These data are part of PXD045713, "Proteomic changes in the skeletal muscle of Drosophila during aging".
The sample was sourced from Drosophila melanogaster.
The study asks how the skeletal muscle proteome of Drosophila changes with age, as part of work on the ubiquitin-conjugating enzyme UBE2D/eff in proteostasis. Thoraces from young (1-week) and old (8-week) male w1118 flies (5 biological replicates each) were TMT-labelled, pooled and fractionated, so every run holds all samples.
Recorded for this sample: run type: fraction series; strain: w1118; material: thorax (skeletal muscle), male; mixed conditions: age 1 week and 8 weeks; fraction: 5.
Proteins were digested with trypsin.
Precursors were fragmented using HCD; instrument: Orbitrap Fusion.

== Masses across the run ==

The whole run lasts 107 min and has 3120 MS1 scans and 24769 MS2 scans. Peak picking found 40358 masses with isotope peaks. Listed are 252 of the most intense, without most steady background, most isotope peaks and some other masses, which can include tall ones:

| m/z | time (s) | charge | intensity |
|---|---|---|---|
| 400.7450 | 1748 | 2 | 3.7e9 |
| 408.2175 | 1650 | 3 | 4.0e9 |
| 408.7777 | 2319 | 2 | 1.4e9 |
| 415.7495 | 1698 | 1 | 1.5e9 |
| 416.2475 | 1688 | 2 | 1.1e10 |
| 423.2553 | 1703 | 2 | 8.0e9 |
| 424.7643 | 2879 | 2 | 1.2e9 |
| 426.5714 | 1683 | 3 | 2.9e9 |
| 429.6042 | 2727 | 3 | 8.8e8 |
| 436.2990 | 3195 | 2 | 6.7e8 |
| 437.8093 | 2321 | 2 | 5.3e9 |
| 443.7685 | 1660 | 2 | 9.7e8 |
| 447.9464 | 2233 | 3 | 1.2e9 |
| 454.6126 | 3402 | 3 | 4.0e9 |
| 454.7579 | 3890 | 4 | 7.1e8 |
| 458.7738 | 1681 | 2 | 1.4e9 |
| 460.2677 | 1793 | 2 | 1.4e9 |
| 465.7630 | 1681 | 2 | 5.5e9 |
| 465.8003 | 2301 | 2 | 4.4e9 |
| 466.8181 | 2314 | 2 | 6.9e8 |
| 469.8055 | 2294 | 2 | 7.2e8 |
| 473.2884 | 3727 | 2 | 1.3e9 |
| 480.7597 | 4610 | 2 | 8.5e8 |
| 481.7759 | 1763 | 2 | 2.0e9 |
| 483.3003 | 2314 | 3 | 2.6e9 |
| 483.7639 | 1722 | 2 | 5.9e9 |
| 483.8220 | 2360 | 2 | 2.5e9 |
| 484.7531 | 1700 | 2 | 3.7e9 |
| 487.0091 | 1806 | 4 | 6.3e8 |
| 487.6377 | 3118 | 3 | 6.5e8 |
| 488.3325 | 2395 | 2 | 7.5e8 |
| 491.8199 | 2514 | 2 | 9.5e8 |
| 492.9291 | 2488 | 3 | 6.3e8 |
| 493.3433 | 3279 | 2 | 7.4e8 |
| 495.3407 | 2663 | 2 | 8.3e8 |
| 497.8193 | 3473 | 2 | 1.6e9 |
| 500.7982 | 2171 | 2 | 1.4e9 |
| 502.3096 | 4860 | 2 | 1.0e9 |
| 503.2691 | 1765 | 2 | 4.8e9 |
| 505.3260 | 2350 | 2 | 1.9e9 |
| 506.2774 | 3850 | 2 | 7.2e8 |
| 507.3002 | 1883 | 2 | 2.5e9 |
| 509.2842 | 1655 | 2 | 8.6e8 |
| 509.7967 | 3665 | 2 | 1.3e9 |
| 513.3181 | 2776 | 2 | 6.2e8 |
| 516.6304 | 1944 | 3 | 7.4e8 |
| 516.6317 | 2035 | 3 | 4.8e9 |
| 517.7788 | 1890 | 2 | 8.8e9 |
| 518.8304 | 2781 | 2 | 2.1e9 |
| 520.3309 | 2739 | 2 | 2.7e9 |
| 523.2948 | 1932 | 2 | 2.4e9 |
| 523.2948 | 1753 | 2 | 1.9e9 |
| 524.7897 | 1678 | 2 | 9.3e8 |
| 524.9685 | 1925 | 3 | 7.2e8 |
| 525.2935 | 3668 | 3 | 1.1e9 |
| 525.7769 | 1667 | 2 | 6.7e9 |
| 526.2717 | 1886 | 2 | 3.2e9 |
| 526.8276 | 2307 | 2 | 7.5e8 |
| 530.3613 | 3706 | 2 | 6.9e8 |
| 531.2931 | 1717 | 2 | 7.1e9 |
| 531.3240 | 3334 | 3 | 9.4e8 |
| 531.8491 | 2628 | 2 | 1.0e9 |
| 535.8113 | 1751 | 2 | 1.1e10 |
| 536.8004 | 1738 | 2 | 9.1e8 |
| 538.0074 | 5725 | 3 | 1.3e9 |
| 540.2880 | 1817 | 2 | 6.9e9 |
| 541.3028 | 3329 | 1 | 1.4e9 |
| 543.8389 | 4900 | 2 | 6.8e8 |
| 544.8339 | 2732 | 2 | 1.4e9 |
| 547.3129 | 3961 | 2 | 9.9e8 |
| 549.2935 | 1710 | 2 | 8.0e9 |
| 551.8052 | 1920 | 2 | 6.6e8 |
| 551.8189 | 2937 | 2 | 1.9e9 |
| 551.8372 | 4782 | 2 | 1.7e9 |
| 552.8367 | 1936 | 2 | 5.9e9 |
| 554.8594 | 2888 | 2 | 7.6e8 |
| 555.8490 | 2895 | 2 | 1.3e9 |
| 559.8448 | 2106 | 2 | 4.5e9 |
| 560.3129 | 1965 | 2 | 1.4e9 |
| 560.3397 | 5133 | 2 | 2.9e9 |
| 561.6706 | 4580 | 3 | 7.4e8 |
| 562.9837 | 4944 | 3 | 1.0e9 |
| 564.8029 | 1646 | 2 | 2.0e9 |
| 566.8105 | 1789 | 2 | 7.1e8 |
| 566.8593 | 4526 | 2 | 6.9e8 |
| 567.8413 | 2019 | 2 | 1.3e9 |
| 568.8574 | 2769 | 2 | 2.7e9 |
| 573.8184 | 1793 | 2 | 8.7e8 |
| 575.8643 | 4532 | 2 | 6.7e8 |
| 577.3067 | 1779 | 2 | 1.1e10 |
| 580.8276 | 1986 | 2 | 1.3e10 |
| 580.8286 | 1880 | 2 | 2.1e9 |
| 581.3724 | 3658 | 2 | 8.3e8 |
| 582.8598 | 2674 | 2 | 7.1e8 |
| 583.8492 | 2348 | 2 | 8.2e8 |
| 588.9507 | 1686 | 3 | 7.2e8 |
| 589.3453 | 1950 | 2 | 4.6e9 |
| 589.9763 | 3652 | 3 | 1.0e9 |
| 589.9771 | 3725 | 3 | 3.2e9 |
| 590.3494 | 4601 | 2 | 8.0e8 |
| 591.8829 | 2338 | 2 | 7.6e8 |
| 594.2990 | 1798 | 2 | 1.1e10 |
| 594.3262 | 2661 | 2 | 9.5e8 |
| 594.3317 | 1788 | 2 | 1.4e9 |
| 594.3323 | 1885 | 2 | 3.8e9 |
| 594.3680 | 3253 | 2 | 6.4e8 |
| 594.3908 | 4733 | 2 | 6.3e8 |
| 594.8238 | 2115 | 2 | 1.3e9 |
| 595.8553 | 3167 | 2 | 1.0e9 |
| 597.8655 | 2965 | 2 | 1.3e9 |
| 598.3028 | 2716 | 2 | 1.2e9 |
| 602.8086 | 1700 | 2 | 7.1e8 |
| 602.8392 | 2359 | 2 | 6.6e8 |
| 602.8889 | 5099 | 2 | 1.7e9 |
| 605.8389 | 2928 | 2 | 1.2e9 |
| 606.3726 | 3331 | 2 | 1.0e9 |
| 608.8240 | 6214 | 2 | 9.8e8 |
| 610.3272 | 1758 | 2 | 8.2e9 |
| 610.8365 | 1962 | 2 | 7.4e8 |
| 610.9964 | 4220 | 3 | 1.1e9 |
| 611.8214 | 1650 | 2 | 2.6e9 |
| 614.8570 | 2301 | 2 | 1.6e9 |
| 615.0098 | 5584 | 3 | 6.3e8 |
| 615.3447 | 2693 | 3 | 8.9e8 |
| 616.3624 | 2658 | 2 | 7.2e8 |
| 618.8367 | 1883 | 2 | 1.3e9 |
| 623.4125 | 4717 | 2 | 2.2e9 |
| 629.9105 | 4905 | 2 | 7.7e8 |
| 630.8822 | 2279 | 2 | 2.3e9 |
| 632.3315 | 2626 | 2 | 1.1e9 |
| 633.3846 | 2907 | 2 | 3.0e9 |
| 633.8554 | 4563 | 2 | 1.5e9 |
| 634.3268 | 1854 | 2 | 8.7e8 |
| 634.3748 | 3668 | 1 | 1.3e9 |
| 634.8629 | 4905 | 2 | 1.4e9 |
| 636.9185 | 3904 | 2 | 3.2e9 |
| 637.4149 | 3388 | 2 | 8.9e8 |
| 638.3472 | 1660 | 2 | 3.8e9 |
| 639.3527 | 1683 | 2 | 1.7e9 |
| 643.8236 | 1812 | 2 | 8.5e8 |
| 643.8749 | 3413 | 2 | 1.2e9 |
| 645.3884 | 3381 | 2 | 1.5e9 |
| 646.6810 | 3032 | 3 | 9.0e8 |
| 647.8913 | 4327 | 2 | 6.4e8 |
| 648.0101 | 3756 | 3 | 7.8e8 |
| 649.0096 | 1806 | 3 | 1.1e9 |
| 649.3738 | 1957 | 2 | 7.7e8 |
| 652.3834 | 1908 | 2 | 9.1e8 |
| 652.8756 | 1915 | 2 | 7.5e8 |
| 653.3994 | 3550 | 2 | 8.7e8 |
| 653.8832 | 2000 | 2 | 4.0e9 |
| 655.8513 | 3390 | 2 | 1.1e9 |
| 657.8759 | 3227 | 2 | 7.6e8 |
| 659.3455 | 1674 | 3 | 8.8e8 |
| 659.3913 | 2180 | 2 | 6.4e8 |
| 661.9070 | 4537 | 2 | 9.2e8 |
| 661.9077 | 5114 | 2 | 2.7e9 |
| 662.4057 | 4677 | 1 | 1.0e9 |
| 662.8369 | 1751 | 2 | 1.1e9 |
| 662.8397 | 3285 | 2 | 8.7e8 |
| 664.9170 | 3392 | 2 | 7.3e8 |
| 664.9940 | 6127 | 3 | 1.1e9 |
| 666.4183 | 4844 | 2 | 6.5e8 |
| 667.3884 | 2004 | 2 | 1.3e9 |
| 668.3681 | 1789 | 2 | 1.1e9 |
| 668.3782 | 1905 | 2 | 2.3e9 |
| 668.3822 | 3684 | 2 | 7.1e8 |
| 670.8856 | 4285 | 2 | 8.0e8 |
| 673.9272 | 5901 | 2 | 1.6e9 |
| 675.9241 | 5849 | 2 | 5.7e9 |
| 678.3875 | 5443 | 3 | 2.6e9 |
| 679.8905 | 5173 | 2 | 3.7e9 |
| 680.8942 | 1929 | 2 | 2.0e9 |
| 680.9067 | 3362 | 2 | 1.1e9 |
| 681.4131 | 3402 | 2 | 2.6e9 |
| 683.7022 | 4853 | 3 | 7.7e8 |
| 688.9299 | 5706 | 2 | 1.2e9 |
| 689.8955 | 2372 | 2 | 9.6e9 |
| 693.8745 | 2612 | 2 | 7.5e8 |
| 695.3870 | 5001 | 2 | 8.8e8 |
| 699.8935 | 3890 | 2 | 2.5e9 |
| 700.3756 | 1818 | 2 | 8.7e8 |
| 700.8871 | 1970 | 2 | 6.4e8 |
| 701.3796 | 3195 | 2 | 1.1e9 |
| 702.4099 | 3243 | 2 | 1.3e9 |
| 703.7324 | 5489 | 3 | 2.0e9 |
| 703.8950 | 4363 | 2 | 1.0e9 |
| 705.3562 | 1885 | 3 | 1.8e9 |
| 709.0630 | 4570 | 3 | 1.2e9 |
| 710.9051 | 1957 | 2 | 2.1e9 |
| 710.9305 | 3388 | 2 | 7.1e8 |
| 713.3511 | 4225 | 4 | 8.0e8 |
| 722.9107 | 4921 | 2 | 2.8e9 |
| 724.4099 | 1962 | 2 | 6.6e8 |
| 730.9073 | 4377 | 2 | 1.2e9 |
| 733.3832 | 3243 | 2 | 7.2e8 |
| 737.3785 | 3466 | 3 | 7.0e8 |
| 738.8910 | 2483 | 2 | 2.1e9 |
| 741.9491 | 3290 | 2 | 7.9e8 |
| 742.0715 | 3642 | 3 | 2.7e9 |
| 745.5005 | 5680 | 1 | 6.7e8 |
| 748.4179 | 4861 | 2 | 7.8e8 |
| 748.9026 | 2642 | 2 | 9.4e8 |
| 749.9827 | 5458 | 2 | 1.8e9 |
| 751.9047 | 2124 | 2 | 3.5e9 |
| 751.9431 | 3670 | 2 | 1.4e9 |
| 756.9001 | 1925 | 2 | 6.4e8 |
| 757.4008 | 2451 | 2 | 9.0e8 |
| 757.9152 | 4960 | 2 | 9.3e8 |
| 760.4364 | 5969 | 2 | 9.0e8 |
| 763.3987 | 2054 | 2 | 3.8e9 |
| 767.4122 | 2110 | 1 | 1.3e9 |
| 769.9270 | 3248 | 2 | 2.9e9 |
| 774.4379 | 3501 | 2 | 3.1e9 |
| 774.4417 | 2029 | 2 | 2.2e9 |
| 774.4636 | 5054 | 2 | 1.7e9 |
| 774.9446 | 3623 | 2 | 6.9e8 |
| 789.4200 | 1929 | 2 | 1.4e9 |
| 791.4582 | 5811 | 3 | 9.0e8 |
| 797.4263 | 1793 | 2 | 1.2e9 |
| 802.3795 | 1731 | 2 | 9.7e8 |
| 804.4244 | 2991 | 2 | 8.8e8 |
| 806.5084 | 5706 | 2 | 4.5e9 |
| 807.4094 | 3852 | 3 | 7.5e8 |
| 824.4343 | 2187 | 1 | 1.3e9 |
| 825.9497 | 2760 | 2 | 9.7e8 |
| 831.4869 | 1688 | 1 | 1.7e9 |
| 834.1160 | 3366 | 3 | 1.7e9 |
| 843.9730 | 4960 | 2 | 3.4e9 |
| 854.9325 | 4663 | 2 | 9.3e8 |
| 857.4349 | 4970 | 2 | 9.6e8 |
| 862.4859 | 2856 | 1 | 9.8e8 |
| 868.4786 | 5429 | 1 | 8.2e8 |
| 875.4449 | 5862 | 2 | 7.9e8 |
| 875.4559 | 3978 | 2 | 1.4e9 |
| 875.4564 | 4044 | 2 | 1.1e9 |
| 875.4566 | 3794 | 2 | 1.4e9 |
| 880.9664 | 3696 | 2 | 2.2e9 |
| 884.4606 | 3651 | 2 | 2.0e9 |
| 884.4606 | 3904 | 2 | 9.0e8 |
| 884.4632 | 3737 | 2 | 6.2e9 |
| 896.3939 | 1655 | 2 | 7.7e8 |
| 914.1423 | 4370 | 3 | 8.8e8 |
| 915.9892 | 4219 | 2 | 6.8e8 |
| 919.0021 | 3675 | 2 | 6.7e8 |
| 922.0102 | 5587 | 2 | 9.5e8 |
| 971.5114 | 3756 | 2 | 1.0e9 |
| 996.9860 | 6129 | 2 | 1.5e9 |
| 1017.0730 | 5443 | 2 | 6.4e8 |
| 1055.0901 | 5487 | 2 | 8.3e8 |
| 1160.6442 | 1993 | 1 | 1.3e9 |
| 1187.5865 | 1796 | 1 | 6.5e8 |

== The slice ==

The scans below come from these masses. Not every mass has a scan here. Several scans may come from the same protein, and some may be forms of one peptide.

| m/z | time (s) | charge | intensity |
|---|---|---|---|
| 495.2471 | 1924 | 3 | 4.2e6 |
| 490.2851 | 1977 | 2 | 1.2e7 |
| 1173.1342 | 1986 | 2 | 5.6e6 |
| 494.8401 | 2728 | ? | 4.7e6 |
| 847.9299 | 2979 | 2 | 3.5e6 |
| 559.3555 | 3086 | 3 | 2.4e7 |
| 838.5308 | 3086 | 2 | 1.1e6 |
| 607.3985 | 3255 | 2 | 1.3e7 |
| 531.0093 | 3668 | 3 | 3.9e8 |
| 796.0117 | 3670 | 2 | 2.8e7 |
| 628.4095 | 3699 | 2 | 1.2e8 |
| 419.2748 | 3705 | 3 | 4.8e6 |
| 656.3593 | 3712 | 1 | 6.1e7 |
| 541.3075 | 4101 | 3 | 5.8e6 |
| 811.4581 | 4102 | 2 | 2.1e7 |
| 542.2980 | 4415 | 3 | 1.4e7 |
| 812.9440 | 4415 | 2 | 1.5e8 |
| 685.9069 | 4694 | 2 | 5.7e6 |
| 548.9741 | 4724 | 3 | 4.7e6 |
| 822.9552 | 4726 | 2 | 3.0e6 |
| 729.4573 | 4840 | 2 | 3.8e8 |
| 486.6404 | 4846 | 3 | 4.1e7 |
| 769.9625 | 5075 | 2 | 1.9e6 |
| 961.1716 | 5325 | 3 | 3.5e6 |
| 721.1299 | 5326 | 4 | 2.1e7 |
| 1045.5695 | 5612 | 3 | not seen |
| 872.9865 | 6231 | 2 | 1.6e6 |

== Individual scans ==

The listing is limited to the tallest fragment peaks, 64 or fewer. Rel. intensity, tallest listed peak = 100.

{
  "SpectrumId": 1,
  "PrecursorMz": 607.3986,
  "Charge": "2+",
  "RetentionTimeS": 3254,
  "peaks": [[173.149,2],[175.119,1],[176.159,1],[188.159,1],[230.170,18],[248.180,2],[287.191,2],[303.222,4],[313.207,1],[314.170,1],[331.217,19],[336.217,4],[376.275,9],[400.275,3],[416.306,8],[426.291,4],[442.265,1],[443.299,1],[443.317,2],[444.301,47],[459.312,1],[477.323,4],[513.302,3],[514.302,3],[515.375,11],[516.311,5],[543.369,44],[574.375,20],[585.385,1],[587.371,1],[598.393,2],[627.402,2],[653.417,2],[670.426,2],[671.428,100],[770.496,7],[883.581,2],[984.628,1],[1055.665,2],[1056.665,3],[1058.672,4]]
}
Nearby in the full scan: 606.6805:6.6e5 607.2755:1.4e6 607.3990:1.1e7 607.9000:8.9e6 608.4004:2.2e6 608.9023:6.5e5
Top candidate: (+229.16)-TLVPPTK(+229.16)
Probability correct: 99%
Also possible: -
Protein: Prefoldin subunit 3 (mgr, Q9VGP6)
Fragment assignments: y1 (376.275), y2 (477.323), y3 (574.375), y4 (671.428), y4²⁺ (336.217), y5 (770.496), y6 (883.581), b1 (331.217), b2 (444.301), b3 (543.369), y2-H2O (459.312), y4-H2O (653.417), b2-H2O (426.291), a1 (303.222), a2 (416.306), a3 (515.375), prec-H2O²⁺ (598.393), tag ion (230.170)

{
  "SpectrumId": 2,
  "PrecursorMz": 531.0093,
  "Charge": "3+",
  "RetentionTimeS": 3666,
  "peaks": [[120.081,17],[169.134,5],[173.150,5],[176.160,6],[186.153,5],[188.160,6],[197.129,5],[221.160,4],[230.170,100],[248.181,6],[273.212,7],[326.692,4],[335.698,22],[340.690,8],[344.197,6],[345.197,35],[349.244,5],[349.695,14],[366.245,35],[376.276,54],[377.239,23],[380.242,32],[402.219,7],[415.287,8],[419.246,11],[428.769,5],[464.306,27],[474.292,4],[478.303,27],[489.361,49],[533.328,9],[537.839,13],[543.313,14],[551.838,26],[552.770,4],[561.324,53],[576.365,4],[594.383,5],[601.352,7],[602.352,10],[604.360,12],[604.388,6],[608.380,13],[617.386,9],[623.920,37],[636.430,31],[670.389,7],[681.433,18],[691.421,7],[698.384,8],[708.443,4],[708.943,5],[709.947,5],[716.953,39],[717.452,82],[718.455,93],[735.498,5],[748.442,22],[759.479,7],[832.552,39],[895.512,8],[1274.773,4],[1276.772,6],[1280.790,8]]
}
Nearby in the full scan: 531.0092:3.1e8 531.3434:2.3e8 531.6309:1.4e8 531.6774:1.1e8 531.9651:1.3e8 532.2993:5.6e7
Top candidate: (+229.16)-DGK(+229.16)PVFLK(+229.16)
Probability correct: 99%
Also possible: -
Protein: Cytochrome c oxidase subunit 7A, mitochondrial (COX7A, Q9VHS2)
Fragment assignments: y1 (376.276), y2 (489.361), y3 (636.430), y4 (735.498), y5 (832.552), y7²⁺ (623.920), b1 (345.197), b2 (402.219), b3 (759.479), b3²⁺ (380.242), b4²⁺ (428.769), b5²⁺ (478.303), b6²⁺ (551.838), b7²⁺ (608.380), int(PVF) (344.197), imm(F) (120.081), tag ion (230.170)

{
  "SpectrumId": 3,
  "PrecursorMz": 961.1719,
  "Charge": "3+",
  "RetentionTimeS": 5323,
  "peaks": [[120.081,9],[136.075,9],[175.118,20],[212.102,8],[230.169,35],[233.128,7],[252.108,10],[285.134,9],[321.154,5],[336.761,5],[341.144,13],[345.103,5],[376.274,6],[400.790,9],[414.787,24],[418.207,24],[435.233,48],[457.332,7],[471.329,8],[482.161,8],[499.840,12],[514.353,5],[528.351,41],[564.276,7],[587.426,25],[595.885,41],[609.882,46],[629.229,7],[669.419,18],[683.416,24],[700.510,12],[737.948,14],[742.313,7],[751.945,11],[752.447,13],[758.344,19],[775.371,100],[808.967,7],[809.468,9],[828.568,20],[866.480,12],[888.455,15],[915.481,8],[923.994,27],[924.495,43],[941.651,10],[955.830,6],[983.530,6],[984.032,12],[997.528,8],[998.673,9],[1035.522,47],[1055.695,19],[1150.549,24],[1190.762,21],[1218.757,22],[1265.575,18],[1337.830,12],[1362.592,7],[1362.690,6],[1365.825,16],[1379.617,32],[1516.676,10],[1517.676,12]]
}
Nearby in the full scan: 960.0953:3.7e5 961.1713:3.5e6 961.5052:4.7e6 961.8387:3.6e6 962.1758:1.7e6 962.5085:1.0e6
Top candidate: (+229.16)-K(+229.16)LQLGGYFHNDDFIPNEPYR
Probability correct: 99%
Also possible: -
Protein: (S)-3-amino-2-methylpropionate transaminase (Gabat, Q8MYV0)
Fragment assignments: y1 (175.118), y3 (435.233), y4 (564.276), y6 (775.371), y7 (888.455), y8 (1035.522), y9 (1150.549), y10 (1265.575), y11 (1379.617), y12 (1516.676), b1 (587.426), b2 (700.510), b3 (828.568), b3²⁺ (414.787), b4 (941.651), b4²⁺ (471.329), b5 (998.673), b5²⁺ (499.840), b6 (1055.695), b6²⁺ (528.351), b7 (1218.757), b7²⁺ (609.882), b8 (1365.825), b8²⁺ (683.416), b9²⁺ (751.945), b10²⁺ (808.967), b11²⁺ (866.480), b12²⁺ (923.994), b13²⁺ (997.528), y2-NH3 (321.154), y3-NH3 (418.207), y6-NH3 (758.344), y11-NH3 (1362.592), b12-NH3²⁺ (915.481), a7 (1190.762), a8 (1337.830), int(PN) (212.102), int(HN) (252.108), int(FH) (285.134), int(PNE) (341.144), int(NDD) (345.103), int(HNDD) (482.161), imm(F) (120.081), imm(Y) (136.075), tag ion (230.169), b9²⁺ iso1 (752.447), b10²⁺ iso1 (809.468), b12²⁺ iso1 (924.495), y12 iso1 (1517.676)

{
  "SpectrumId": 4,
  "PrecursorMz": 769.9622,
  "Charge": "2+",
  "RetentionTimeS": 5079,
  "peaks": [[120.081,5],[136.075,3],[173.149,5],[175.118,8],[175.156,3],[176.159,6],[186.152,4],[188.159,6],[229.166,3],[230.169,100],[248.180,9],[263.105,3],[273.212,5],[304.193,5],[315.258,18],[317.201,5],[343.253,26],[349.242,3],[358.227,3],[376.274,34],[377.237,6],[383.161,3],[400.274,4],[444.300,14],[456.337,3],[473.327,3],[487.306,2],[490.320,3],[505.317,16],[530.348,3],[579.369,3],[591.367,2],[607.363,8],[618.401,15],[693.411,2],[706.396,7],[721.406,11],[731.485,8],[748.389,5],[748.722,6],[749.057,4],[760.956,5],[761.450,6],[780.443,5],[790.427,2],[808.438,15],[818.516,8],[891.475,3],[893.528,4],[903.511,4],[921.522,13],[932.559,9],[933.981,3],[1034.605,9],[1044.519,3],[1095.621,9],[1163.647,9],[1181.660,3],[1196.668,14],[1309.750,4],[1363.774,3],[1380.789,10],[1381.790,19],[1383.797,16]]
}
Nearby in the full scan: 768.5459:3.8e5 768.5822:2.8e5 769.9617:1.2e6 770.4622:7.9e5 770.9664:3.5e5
Top candidate: (+229.16)-LTYNSLLEK(+229.16)
Probability correct: 99%
Also possible: -
Protein: LD24714p (Prp40, Q9VQK5)
Fragment assignments: y1 (376.274), y2 (505.317), y3 (618.401), y4 (731.485), y5 (818.516), y6 (932.559), y7 (1095.621), y8 (1196.668), b1 (343.253), b2 (444.300), b3 (607.363), b4 (721.406), b5 (808.438), b6 (921.522), b7 (1034.605), b8 (1163.647), y2-H2O (487.306), b5-H2O (790.427), b6-H2O (903.511), a1 (315.258), a3 (579.369), a4 (693.411), a5 (780.443), a6 (893.528), prec-H2O²⁺ (760.956), prec-NH3²⁺ (761.450), imm(Y) (136.075), tag ion (230.169)

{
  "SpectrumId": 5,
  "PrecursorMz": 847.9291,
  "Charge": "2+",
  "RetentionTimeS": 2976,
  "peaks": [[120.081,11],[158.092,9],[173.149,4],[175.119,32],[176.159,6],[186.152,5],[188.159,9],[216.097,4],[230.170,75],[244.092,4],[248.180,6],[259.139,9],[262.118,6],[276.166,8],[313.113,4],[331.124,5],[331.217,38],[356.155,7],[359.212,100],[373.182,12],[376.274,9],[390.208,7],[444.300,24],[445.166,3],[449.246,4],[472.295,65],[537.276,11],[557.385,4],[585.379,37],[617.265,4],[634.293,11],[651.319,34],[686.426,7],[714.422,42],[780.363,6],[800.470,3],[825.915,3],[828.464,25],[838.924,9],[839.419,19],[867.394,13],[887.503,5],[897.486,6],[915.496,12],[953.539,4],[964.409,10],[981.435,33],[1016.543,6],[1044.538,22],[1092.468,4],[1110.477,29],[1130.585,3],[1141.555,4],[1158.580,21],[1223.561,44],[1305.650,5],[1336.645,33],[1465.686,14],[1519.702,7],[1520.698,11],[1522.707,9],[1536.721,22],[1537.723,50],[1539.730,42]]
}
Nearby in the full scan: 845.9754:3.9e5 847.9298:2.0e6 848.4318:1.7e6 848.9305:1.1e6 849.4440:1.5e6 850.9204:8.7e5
Top candidate: (+229.16)-EILENSENFNTR
Probability correct: 99%
Also possible: -
Protein: D4, isoform A (d4, Q7K3G5)
Fragment assignments: y1 (175.119), y2 (276.166), y3 (390.208), y4 (537.276), y5 (651.319), y6 (780.363), y7 (867.394), y8 (981.435), y9 (1110.477), y10 (1223.561), y11 (1336.645), b1 (359.212), b2 (472.295), b3 (585.379), b4 (714.422), b5 (828.464), b6 (915.496), b7 (1044.538), b8 (1158.580), b9 (1305.650), y1-NH3 (158.092), y2-NH3 (259.139), y3-NH3 (373.182), y5-NH3 (634.293), y8-NH3 (964.409), y9-H2O (1092.468), b6-H2O (897.486), b8-NH3 (1141.555), a1 (331.217), a2 (444.300), a3 (557.385), a4 (686.426), a5 (800.470), a6 (887.503), a7 (1016.543), a8 (1130.585), prec-H2O²⁺ (838.924), prec-NH3²⁺ (839.419), int(NT) (216.097), int(EN) (244.092), int(NF) (262.118), int(ENS-H2O) (313.113), int(ENS) (331.124), int(NSEN) (445.166), imm(F) (120.081), tag ion (230.170)

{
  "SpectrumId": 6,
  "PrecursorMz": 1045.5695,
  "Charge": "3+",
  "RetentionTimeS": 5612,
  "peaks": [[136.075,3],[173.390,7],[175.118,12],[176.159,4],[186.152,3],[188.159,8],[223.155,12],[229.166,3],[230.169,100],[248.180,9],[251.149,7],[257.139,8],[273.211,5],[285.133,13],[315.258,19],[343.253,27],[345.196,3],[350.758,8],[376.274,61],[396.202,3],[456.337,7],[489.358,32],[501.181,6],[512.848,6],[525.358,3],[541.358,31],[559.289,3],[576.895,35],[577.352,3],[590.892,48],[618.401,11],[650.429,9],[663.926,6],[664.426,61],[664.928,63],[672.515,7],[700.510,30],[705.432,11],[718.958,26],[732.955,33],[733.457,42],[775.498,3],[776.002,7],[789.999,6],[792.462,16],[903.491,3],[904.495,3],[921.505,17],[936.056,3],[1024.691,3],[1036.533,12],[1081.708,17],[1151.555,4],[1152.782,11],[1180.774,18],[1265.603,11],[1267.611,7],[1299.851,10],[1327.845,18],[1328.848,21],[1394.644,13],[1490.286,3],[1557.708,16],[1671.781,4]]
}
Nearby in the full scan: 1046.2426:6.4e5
Top candidate: (+229.16)-IK(+229.16)PLNGVFHIYENDDESSEIK(+229.16)
Probability correct: 99%
Also possible: -
Protein: AMP deaminase (AMPdeam, X2JEY5)
Fragment assignments: y1 (376.274), y2 (489.358), y3 (618.401), y4 (705.432), y5 (792.462), y6 (921.505), y7 (1036.533), y8 (1151.555), y9 (1265.603), y10 (1394.644), y11 (1557.708), b1 (343.253), b2 (700.510), b2²⁺ (350.758), b5 (1024.691), b5²⁺ (512.848), b6 (1081.708), b6²⁺ (541.358), b7 (1180.774), b7²⁺ (590.892), b8 (1327.845), b8²⁺ (664.426), b9²⁺ (732.955), y6-H2O (903.491), a1 (315.258), a2 (672.515), a7 (1152.782), a8 (1299.851), int(HI-CO) (223.155), int(HI) (251.149), int(FH-CO) (257.139), int(FH) (285.133), imm(Y) (136.075), tag ion (230.169), b8²⁺ iso1 (664.928), b9²⁺ iso1 (733.457), y6-H2O iso1 (904.495), b8 iso1 (1328.848)

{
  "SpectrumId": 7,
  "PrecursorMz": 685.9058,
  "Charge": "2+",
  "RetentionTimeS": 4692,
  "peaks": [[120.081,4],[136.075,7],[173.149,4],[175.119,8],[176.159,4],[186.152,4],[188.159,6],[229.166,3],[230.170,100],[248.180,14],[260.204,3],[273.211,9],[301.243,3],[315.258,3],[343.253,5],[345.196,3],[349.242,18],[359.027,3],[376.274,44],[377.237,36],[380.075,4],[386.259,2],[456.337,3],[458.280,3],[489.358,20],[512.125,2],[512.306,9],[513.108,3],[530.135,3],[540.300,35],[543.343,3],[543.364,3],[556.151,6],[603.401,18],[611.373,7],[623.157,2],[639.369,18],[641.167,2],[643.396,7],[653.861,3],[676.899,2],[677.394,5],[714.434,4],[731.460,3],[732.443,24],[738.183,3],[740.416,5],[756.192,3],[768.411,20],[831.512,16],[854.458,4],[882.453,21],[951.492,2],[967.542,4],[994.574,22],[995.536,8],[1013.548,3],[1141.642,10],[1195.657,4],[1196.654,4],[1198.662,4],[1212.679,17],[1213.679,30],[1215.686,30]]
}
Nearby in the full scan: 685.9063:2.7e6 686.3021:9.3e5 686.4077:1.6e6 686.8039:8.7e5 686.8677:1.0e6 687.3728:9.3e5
Top candidate: (+229.16)-FYVENLK(+229.16)
Probability correct: 99%
Also possible: -
Protein: LD24714p (Prp40, Q9VQK5)
Fragment assignments: y1 (376.274), y2 (489.358), y3 (603.401), y4 (732.443), y5 (831.512), y6 (994.574), b1 (377.237), b2 (540.300), b3 (639.369), b4 (768.411), b5 (882.453), b6 (995.536), y4-H2O (714.434), a1 (349.242), a2 (512.306), a3 (611.373), a4 (740.416), a5 (854.458), a6 (967.542), prec-H2O²⁺ (676.899), prec-NH3²⁺ (677.394), imm(F) (120.081), imm(Y) (136.075), tag ion (230.170)

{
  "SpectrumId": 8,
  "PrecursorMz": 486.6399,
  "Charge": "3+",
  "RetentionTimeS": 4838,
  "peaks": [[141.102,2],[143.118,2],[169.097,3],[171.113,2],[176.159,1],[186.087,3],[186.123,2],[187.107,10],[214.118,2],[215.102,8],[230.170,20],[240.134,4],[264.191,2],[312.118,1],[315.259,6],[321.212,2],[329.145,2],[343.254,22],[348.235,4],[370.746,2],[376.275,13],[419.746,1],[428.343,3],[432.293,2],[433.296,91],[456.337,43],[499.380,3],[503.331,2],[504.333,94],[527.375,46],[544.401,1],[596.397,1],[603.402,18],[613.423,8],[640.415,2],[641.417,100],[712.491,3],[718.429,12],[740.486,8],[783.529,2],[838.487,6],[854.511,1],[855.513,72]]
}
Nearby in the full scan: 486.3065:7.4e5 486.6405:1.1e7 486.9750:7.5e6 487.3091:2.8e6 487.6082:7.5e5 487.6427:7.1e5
Top candidate: (+229.16)-LLANVDVAGK(+229.16)
Probability correct: 99%
Also possible: -
Protein: (S)-3-amino-2-methylpropionate transaminase (Gabat, Q8MYV0)
Fragment assignments: y1 (376.275), y2 (433.296), y3 (504.333), y4 (603.402), y5 (718.429), b1 (343.254), b2 (456.337), b3 (527.375), b4 (641.417), b5 (740.486), b6 (855.513), b6-NH3 (838.487), a1 (315.259), a2 (428.343), a3 (499.380), a4 (613.423), a5 (712.491), int(VA-CO) (143.118), int(VA) (171.113), int(AN) (186.087), int(NV-CO) (186.123), int(VD-CO) (187.107), int(NV) (214.118), int(VD) (215.102), int(NVD) (329.145), tag ion (230.170)

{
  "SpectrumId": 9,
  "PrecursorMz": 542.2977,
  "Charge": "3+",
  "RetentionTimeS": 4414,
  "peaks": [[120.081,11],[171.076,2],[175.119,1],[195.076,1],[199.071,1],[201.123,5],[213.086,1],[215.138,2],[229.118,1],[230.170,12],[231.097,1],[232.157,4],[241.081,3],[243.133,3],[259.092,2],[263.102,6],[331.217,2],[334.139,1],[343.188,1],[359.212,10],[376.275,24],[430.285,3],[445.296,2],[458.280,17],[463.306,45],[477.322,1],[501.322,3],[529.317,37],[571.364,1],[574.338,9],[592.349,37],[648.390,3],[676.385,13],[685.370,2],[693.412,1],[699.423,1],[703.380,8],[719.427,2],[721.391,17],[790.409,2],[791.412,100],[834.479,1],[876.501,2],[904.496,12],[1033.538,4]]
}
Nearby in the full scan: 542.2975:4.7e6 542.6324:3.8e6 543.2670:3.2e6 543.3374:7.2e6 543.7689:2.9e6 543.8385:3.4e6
Top candidate: (+229.16)-EVAFDLEESK(+229.16)
Probability correct: 99%
Also possible: -
Protein: AMP deaminase (AMPdeam, X2JEY5)
Fragment assignments: y1 (376.275), y2 (463.306), y2²⁺ (232.157), y3 (592.349), y4 (721.391), y5 (834.479), b1 (359.212), b2 (458.280), b3 (529.317), b4 (676.385), b5 (791.412), b6 (904.496), b7 (1033.538), y2-H2O (445.296), y3-H2O (574.338), y4-H2O (703.380), a1 (331.217), a2 (430.285), a3 (501.322), a4 (648.390), a6 (876.501), int(DL-CO) (201.123), int(LE-CO) (215.138), int(DL) (229.118), int(EE-CO) (231.097), int(EE-H2O) (241.081), int(LE) (243.133), int(EE) (259.092), int(FD) (263.102), int(AFD) (334.139), imm(F) (120.081), tag ion (230.170)

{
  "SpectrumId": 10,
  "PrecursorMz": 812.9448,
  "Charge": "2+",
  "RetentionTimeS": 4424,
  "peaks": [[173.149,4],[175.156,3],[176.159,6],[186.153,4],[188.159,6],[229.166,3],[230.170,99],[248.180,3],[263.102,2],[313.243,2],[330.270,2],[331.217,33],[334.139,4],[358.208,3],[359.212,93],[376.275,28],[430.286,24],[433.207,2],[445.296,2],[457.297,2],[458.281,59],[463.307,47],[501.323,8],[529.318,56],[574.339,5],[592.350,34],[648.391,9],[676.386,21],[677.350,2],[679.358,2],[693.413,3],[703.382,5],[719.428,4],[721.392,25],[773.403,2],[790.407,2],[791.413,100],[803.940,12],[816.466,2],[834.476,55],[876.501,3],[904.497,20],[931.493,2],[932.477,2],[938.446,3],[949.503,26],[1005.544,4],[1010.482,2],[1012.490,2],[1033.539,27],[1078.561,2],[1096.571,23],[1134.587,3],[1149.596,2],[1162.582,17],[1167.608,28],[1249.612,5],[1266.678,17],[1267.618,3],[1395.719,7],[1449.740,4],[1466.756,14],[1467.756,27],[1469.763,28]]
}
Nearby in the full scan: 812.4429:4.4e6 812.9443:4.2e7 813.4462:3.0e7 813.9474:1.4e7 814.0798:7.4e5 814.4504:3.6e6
The same neutral mass as scan 9, at another charge and at about the same time. Shared peaks include scan 9's b5, b6, b7, y1, y2, y3, y4 and y5.
Top candidate: (+229.16)-EVAFDLEESK(+229.16)
Probability correct: 99%
Also possible: -
Protein: AMP deaminase (AMPdeam, X2JEY5)
Fragment assignments: y1 (376.275), y2 (463.307), y3 (592.350), y4 (721.392), y5 (834.476), y6 (949.503), y7 (1096.571), y8 (1167.608), y9 (1266.678), b1 (359.212), b2 (458.281), b3 (529.318), b4 (676.386), b5 (791.413), b6 (904.497), b7 (1033.539), b8 (1162.582), b9 (1249.612), y2-H2O (445.296), y3-H2O (574.339), y4-H2O (703.382), y5-H2O (816.466), y6-H2O (931.493), y6-NH3 (932.477), y7-H2O (1078.561), y8-H2O (1149.596), b5-H2O (773.403), a1 (331.217), a2 (430.286), a3 (501.323), a4 (648.391), a6 (876.501), a7 (1005.544), a8 (1134.587), prec-H2O²⁺ (803.940), int(FD) (263.102), int(AFD) (334.139), int(VAFD) (433.207), tag ion (230.170)

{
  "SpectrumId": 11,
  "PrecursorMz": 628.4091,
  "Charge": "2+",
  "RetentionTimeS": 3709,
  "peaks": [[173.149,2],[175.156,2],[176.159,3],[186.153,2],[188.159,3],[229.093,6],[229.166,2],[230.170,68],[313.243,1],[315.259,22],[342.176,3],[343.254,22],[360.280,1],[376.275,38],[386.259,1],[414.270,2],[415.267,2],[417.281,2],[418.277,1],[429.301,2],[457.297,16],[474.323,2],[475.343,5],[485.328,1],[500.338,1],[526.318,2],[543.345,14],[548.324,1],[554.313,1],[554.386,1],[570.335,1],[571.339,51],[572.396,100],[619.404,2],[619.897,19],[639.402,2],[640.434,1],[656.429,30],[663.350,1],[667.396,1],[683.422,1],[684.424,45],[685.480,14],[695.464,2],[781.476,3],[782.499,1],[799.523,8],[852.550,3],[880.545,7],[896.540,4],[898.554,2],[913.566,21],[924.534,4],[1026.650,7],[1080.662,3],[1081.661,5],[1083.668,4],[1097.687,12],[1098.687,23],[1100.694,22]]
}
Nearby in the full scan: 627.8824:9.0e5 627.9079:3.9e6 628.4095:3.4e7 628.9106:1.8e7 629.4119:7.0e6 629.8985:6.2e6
Top candidate: (+229.16)-INNLPVK(+229.16)
Probability correct: 99%
Also possible: -
Protein: AMP deaminase (AMPdeam, X2JEY5)
Fragment assignments: y1 (376.275), y2 (475.343), y3 (572.396), y4 (685.480), y5 (799.523), y6 (913.566), b1 (343.254), b2 (457.297), b3 (571.339), b4 (684.424), b5 (781.476), b6 (880.545), y3-H2O (554.386), y5-NH3 (782.499), y6-NH3 (896.540), b3-NH3 (554.313), b4-NH3 (667.396), a1 (315.259), a2 (429.301), a3 (543.345), a4 (656.429), a6 (852.550), prec-H2O²⁺ (619.404), prec-NH3²⁺ (619.897), int(NN) (229.093), int(NNL) (342.176), tag ion (230.170)

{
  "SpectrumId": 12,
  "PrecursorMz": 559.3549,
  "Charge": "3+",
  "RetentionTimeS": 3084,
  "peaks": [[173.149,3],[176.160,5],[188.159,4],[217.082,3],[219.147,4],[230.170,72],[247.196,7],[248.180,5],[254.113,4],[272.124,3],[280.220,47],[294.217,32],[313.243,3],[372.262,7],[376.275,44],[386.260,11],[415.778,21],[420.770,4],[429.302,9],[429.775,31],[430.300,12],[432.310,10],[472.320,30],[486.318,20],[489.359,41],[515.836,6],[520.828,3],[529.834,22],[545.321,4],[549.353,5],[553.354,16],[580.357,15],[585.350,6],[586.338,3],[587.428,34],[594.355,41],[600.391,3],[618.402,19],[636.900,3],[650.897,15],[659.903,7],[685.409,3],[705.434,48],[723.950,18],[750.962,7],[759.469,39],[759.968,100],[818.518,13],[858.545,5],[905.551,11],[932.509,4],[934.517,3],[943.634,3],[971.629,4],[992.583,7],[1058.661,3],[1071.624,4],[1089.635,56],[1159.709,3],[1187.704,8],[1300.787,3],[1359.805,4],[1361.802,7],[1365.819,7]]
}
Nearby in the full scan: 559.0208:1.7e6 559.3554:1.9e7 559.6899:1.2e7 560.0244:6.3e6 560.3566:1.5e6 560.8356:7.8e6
Top candidate: (+229.16)-K(+229.16)PSSLSELK(+229.16)
Probability correct: 99%
Also possible: -
Protein: Rabconnectin-3B, isoform A (Rbcn-3B, Q9W543)
Fragment assignments: y1 (376.275), y2 (489.359), y3 (618.402), y4 (705.434), y5 (818.518), y6 (905.551), y7 (992.583), y8 (1089.635), y8²⁺ (545.321), b1 (587.428), b1²⁺ (294.217), b3²⁺ (386.260), b4 (858.545), b4²⁺ (429.775), b5 (971.629), b5²⁺ (486.318), b6 (1058.661), b6²⁺ (529.834), b7 (1187.704), b7²⁺ (594.355), b8 (1300.787), b8²⁺ (650.897), y3-H2O (600.391), y8-H2O (1071.624), b4-H2O²⁺ (420.770), b6-H2O²⁺ (520.828), b7-H2O²⁺ (585.350), a5 (943.634), a7 (1159.709), prec-H2O³⁺ (553.354), int(SE) (217.082), int(PSS-H2O) (254.113), int(PSS) (272.124), tag ion (230.170)

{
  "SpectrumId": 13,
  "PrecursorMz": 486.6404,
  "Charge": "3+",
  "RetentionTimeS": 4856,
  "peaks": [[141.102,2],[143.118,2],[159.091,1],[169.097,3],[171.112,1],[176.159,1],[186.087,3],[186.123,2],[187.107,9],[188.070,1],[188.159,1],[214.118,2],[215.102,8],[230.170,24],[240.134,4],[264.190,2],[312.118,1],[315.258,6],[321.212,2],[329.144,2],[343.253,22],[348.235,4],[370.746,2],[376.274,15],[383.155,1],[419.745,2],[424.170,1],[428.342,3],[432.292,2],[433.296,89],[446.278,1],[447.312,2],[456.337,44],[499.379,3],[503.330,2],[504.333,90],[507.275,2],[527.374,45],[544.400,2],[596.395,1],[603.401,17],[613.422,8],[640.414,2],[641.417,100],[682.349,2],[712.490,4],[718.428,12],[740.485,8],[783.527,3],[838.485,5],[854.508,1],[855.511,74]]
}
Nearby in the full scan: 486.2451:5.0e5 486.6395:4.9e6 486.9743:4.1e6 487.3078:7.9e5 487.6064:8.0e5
The same precursor as scan 8 and at about the same time. The peaks in common include that scan's b4, b5, b6, y1, y2, y3, y4 and y5.
Top candidate: (+229.16)-LLANVDVAGK(+229.16)
Probability correct: 99%
Also possible: -
Protein: (S)-3-amino-2-methylpropionate transaminase (Gabat, Q8MYV0)
Fragment assignments: y1 (376.274), y2 (433.296), y3 (504.333), y4 (603.401), y5 (718.428), b1 (343.253), b2 (456.337), b3 (527.374), b4 (641.417), b5 (740.485), b6 (855.511), b6-NH3 (838.485), a1 (315.258), a2 (428.342), a3 (499.379), a4 (613.422), a5 (712.490), int(VA-CO) (143.118), int(VA) (171.112), int(AN) (186.087), int(NV-CO) (186.123), int(VD-CO) (187.107), int(NV) (214.118), int(VD) (215.102), int(NVD) (329.144), tag ion (230.170)

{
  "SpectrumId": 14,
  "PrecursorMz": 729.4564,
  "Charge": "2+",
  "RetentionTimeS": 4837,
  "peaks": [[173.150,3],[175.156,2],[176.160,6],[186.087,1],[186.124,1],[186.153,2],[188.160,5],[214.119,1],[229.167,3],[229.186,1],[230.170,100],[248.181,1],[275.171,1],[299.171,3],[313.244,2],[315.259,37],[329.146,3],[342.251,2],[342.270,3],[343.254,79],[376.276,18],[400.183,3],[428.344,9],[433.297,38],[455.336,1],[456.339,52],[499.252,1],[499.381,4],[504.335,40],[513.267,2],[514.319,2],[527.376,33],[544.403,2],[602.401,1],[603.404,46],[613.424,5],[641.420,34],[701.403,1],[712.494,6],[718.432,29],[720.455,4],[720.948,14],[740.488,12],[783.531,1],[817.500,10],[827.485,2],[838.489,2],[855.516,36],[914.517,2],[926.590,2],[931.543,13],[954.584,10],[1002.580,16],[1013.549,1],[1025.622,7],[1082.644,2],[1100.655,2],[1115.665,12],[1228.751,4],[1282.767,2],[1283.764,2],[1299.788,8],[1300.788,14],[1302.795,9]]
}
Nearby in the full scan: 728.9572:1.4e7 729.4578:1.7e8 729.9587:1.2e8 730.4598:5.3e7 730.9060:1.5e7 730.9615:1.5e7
Same neutral mass as scan 8, at another charge and at about the same time. Shared peaks include scan 8's b4, b5, b6, y1, y2, y3, y4 and y5.
Top candidate: (+229.16)-LLANVDVAGK(+229.16)
Probability correct: 99%
Also possible: -
Protein: (S)-3-amino-2-methylpropionate transaminase (Gabat, Q8MYV0)
Fragment assignments: y1 (376.276), y2 (433.297), y3 (504.335), y4 (603.404), y5 (718.432), y6 (817.500), y7 (931.543), y8 (1002.580), y9 (1115.665), b1 (343.254), b2 (456.339), b3 (527.376), b4 (641.420), b5 (740.488), b6 (855.516), b7 (954.584), b8 (1025.622), b9 (1082.644), y5-NH3 (701.403), y7-NH3 (914.517), b6-NH3 (838.489), a1 (315.259), a2 (428.344), a3 (499.381), a4 (613.424), a5 (712.494), a7 (926.590), prec-H2O²⁺ (720.455), prec-NH3²⁺ (720.948), int(AN) (186.087), int(NV-CO) (186.124), int(NV) (214.119), int(LAN) (299.171), int(NVD) (329.146), int(ANVD) (400.183), tag ion (230.170)

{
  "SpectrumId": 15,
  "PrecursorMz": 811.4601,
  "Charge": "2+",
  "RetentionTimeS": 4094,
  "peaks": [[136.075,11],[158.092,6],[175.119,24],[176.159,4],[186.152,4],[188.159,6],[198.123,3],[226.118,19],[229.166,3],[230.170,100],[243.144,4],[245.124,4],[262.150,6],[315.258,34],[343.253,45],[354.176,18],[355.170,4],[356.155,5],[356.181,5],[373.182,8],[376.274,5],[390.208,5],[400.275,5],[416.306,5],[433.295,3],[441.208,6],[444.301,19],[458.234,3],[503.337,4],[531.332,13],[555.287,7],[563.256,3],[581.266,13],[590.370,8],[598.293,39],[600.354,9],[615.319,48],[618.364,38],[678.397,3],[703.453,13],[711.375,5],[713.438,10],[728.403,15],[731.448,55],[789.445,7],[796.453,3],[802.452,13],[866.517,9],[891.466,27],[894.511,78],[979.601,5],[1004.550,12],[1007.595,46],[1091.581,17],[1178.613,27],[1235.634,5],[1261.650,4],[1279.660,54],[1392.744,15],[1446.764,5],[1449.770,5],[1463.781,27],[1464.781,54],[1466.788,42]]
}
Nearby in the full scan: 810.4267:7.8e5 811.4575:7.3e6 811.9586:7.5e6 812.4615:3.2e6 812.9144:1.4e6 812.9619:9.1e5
Top candidate: (+229.16)-LTSSIYLPQQSR
Probability correct: 99%
Also possible: -
Protein: Rabconnectin-3B, isoform A (Rbcn-3B, Q9W543)
Fragment assignments: y1 (175.119), y2 (262.150), y3 (390.208), y5 (615.319), y6 (728.403), y7 (891.466), y8 (1004.550), y9 (1091.581), y10 (1178.613), y11 (1279.660), b1 (343.253), b2 (444.301), b3 (531.332), b4 (618.364), b5 (731.448), b6 (894.511), b7 (1007.595), y1-NH3 (158.092), y2-NH3 (245.124), y3-NH3 (373.182), y5-NH3 (598.293), y6-NH3 (711.375), y11-H2O (1261.650), b4-H2O (600.354), b5-H2O (713.438), a1 (315.258), a2 (416.306), a3 (503.337), a4 (590.370), a5 (703.453), a6 (866.517), a7 (979.601), prec-H2O²⁺ (802.452), int(PQ-CO) (198.123), int(PQ) (226.118), int(PQQ) (354.176), int(PQQS) (441.208), imm(Y) (136.075), tag ion (230.170)

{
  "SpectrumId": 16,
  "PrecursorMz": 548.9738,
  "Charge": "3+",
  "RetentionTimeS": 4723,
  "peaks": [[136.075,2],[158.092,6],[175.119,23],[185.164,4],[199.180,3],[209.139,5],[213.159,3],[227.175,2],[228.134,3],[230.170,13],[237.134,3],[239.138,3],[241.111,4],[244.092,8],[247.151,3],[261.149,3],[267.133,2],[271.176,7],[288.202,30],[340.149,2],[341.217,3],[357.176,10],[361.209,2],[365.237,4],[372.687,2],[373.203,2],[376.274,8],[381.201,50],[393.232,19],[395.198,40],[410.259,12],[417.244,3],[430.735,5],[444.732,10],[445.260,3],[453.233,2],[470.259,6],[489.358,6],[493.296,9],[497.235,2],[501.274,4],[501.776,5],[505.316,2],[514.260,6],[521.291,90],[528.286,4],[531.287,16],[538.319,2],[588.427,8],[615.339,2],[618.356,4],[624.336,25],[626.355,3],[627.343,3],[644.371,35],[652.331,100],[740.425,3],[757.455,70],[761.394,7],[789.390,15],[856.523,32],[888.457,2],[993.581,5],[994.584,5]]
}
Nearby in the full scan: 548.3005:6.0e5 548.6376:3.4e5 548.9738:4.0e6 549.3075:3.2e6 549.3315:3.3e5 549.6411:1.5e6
Top candidate: (+229.16)-YQMHVLLNELR
Probability correct: 99%
Also possible: -
Protein: AMP deaminase (AMPdeam, X2JEY5)
Fragment assignments: y1 (175.119), y2 (288.202), y3 (417.244), y4 (531.287), y5 (644.371), y6 (757.455), y7 (856.523), y8 (993.581), b1 (393.232), b2 (521.291), b3 (652.331), b4 (789.390), b4²⁺ (395.198), b5 (888.457), b5²⁺ (444.732), b6²⁺ (501.274), y1-NH3 (158.092), y2-NH3 (271.176), y4-NH3 (514.260), y5-H2O (626.355), y5-NH3 (627.343), y6-NH3 (740.425), a1 (365.237), a2 (493.296), a3 (624.336), a4 (761.394), int(VL-CO) (185.164), int(LL-CO) (199.180), int(HV-CO) (209.139), int(VL) (213.159), int(LL) (227.175), int(LN) (228.134), int(HV) (237.134), int(NE) (244.092), int(LLN) (341.217), int(LNE) (357.176), int(LLNE) (470.259), imm(Y) (136.075), tag ion (230.170), b6²⁺ iso1 (501.776), y8 iso1 (994.584)

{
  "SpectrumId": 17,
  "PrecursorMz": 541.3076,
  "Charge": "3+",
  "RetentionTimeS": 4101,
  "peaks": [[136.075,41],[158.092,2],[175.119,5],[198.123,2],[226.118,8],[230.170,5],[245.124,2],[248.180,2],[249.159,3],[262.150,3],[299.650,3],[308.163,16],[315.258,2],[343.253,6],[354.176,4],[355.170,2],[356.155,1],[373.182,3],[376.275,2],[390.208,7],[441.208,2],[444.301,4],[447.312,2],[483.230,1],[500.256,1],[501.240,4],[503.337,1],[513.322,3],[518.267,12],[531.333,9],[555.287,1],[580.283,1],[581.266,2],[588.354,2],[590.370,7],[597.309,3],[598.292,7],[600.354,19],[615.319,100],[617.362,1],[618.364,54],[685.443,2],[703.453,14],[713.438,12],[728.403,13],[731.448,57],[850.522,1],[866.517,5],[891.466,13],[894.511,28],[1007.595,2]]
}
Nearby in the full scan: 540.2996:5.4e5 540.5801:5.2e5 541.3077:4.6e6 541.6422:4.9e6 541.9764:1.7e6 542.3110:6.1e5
The same neutral mass as scan 15, at another charge and at about the same time. Shared peaks include scan 15's b6, b7, y1, y2, y3, y5, y6 and y7.
Top candidate: (+229.16)-LTSSIYLPQQSR
Probability correct: 99%
Also possible: -
Protein: Rabconnectin-3B, isoform A (Rbcn-3B, Q9W543)
Fragment assignments: y1 (175.119), y2 (262.150), y3 (390.208), y4 (518.267), y5 (615.319), y5²⁺ (308.163), y6 (728.403), y7 (891.466), b1 (343.253), b2 (444.301), b3 (531.333), b4 (618.364), b5 (731.448), b6 (894.511), b7 (1007.595), y1-NH3 (158.092), y2-NH3 (245.124), y3-NH3 (373.182), y4-H2O (500.256), y4-NH3 (501.240), y5-H2O (597.309), y5-NH3 (598.292), y5-NH3²⁺ (299.650), b3-H2O (513.322), b4-H2O (600.354), b5-H2O (713.438), a1 (315.258), a3 (503.337), a4 (590.370), a5 (703.453), a6 (866.517), int(PQ-CO) (198.123), int(PQ) (226.118), int(PQQ) (354.176), int(PQQS) (441.208), imm(Y) (136.075), tag ion (230.170)

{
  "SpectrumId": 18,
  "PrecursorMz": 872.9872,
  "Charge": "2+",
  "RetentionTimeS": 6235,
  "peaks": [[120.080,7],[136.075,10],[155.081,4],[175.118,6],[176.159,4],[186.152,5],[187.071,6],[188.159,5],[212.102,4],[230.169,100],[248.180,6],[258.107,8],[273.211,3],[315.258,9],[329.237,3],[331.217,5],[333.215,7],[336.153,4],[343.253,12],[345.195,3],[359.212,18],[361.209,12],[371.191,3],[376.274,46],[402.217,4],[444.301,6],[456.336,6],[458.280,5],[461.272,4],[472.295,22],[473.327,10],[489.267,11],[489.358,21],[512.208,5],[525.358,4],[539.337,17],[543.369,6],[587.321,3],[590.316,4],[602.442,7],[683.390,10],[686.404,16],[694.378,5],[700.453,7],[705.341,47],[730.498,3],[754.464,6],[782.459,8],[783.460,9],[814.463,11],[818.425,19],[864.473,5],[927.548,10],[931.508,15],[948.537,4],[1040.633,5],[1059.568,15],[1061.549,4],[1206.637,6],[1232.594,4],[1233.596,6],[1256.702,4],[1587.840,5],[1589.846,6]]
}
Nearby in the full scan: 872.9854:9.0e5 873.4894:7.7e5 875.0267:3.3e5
Top candidate: (+229.16)-MQTDILQFYK(+229.16)
Probability correct: 99%
Also possible: -
Protein: Fatty acyl-CoA reductase (Sgp, Q9VLJ7)
Fragment assignments: y1 (376.274), y2 (539.337), y3 (686.404), y4 (814.463), y5 (927.548), y6 (1040.633), y8 (1256.702), b1 (361.209), b2 (489.267), b3 (590.316), b4 (705.341), b5 (818.425), b6 (931.508), b7 (1059.568), b8 (1206.637), a1 (333.215), a2 (461.272), prec-NH3²⁺ (864.473), imm(F) (120.080), imm(Y) (136.075), tag ion (230.169)

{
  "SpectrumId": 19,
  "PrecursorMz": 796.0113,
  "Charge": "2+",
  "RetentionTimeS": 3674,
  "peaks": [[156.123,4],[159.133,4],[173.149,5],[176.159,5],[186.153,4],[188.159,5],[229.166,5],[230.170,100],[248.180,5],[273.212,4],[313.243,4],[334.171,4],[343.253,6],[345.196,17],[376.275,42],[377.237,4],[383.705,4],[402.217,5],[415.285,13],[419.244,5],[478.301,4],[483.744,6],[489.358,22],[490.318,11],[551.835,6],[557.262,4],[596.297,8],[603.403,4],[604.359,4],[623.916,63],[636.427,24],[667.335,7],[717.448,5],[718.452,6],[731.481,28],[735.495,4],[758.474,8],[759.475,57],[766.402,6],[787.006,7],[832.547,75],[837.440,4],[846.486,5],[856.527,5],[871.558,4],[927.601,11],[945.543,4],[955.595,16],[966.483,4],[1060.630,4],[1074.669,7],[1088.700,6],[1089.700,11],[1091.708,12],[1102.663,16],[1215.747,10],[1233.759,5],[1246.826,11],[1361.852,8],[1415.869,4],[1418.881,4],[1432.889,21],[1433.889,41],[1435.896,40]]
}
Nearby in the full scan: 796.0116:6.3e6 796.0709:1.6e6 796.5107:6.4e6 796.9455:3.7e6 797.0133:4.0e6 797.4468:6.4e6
Same neutral mass as scan 2, at another charge and at about the same time. Shared peaks include that scan's b5²⁺, b6²⁺, y1, y2, y3, y4, y5 and y7²⁺.
Top candidate: (+229.16)-DGK(+229.16)PVFLK(+229.16)
Probability correct: 99%
Also possible: -
Protein: Cytochrome c oxidase subunit 7A, mitochondrial (COX7A, Q9VHS2)
Fragment assignments: y1 (376.275), y2 (489.358), y3 (636.427), y4 (735.495), y5 (832.547), y7 (1246.826), y7²⁺ (623.916), b1 (345.196), b2 (402.217), b3 (759.475), b4 (856.527), b5 (955.595), b5²⁺ (478.301), b6 (1102.663), b6²⁺ (551.835), b7 (1215.747), a3 (731.481), a5 (927.601), a6 (1074.669), prec-H2O²⁺ (787.006), int(GK(+229.16)) (415.285), tag ion (230.170)

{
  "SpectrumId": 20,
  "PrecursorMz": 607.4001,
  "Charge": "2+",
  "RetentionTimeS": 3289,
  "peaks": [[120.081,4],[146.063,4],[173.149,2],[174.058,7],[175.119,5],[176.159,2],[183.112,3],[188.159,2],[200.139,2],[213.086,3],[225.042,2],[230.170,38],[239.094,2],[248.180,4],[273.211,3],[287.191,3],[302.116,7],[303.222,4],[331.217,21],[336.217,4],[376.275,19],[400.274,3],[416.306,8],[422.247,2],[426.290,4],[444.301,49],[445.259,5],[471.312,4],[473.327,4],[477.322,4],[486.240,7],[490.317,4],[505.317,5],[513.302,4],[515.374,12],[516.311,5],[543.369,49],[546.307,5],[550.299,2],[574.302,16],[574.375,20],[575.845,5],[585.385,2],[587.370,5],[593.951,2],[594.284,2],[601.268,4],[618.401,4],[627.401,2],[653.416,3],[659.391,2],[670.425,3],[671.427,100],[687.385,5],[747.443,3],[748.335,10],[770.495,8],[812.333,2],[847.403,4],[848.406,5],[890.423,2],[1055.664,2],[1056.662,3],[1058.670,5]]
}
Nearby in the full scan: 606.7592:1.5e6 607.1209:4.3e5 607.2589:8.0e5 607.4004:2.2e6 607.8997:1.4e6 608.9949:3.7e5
The same precursor as scan 1. Shared peaks include scan 1's b2, b3, y1, y2, y3, y4, y4²⁺ and y5.
Top candidate: (+229.16)-TLVPPTK(+229.16)
Probability correct: 99%
Also possible: -
Protein: Prefoldin subunit 3 (mgr, Q9VGP6)
Fragment assignments: y1 (376.275), y2 (477.322), y3 (574.375), y4 (671.427), y4²⁺ (336.217), y5 (770.495), b1 (331.217), b2 (444.301), b3 (543.369), y4-H2O (653.416), b2-H2O (426.290), a1 (303.222), a2 (416.306), a3 (515.374), tag ion (230.170)

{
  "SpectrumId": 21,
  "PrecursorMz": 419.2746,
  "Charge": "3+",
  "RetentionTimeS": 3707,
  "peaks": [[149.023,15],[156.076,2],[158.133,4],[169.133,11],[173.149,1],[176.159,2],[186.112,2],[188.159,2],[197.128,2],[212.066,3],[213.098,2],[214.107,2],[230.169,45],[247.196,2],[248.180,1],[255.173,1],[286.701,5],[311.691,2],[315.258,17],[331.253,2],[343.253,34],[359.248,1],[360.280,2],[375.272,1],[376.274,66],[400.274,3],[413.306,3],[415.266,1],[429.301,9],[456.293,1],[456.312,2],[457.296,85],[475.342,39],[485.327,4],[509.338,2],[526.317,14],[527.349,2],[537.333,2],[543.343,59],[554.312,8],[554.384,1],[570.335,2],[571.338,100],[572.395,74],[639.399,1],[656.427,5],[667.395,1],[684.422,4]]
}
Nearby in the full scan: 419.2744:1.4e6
Same neutral mass as scan 11, at another charge and at about the same time. Shared peaks include scan 11's b1, b2, b3, b4, y1, y2 and y3.
Top candidate: (+229.16)-INNLPVK(+229.16)
Probability correct: 98%
Also possible: -
Protein: AMP deaminase (AMPdeam, X2JEY5)
Fragment assignments: y1 (376.274), y2 (475.342), y3 (572.395), y3²⁺ (286.701), b1 (343.253), b2 (457.296), b3 (571.338), b4 (684.422), y1-NH3 (359.248), y3-H2O (554.384), b3-NH3 (554.312), b4-NH3 (667.395), a1 (315.258), a2 (429.301), a3 (543.343), a4 (656.427), int(PV-CO) (169.133), int(PV) (197.128), tag ion (230.169)

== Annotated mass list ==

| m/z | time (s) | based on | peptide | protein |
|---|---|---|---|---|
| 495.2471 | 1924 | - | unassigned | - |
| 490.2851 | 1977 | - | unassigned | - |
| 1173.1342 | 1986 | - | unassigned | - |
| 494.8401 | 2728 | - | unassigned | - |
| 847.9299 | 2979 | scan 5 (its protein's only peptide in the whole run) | (+229.16)-EILENSENFNTR | D4, isoform A (Q7K3G5) (rests on one peptide) |
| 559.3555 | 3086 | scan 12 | (+229.16)-K(+229.16)PSSLSELK(+229.16) | Rbcn-3B |
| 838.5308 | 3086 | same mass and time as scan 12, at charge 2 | (+229.16)-K(+229.16)PSSLSELK(+229.16) | Rbcn-3B |
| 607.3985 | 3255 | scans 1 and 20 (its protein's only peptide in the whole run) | (+229.16)-TLVPPTK(+229.16) | mgr (rests on one peptide) |
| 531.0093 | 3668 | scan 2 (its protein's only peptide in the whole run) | (+229.16)-DGK(+229.16)PVFLK(+229.16) | COX7A (rests on one peptide) |
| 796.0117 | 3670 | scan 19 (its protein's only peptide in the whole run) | (+229.16)-DGK(+229.16)PVFLK(+229.16) | COX7A (rests on one peptide) |
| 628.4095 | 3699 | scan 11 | (+229.16)-INNLPVK(+229.16) | AMPdeam |
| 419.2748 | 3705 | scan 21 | (+229.16)-INNLPVK(+229.16) | AMPdeam |
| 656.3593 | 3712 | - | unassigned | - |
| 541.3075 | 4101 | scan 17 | (+229.16)-LTSSIYLPQQSR | Rbcn-3B |
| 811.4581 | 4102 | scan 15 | (+229.16)-LTSSIYLPQQSR | Rbcn-3B |
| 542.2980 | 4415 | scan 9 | (+229.16)-EVAFDLEESK(+229.16) | AMPdeam |
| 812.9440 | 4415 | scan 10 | (+229.16)-EVAFDLEESK(+229.16) | AMPdeam |
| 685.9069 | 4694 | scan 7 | (+229.16)-FYVENLK(+229.16) | Prp40 |
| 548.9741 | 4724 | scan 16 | (+229.16)-YQMHVLLNELR | AMPdeam |
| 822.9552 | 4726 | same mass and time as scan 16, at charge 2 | (+229.16)-YQMHVLLNELR | AMPdeam |
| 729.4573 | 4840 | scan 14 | (+229.16)-LLANVDVAGK(+229.16) | Gabat |
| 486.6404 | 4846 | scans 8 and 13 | (+229.16)-LLANVDVAGK(+229.16) | Gabat |
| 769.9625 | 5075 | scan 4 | (+229.16)-LTYNSLLEK(+229.16) | Prp40 |
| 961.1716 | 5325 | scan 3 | (+229.16)-K(+229.16)LQLGGYFHNDDFIPNEPYR | Gabat |
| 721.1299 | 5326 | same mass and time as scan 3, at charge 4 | (+229.16)-K(+229.16)LQLGGYFHNDDFIPNEPYR | Gabat |
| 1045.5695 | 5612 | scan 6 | (+229.16)-IK(+229.16)PLNGVFHIYENDDESSEIK(+229.16) | AMPdeam |
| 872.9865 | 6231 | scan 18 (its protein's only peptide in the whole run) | (+229.16)-MQTDILQFYK(+229.16) | Sgp (rests on one peptide) |

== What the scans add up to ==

- Scans 3, 8, 13 and 14: 2 peptides of (S)-3-amino-2-methylpropionate transaminase (Gabat, Q8MYV0). These scans cover residues 345-364 and 391-400 of its 486 residues.
- Scans 4 and 7: 2 peptides of LD24714p (Prp40, Q9VQK5). These scans cover residues 499-505 and 555-563 of its 806 residues.
- Scans 6, 9, 10, 11, 16 and 21: 4 peptides of AMP deaminase (AMPdeam, X2JEY5). These scans cover residues 219-225, 255-275, 315-325 and 453-462 of its 798 residues.
- Scans 12, 15 and 17: 2 peptides of Rabconnectin-3B, isoform A (Rbcn-3B, Q9W543). These scans cover residues 406-417 and 1141-1149 of its 1525 residues.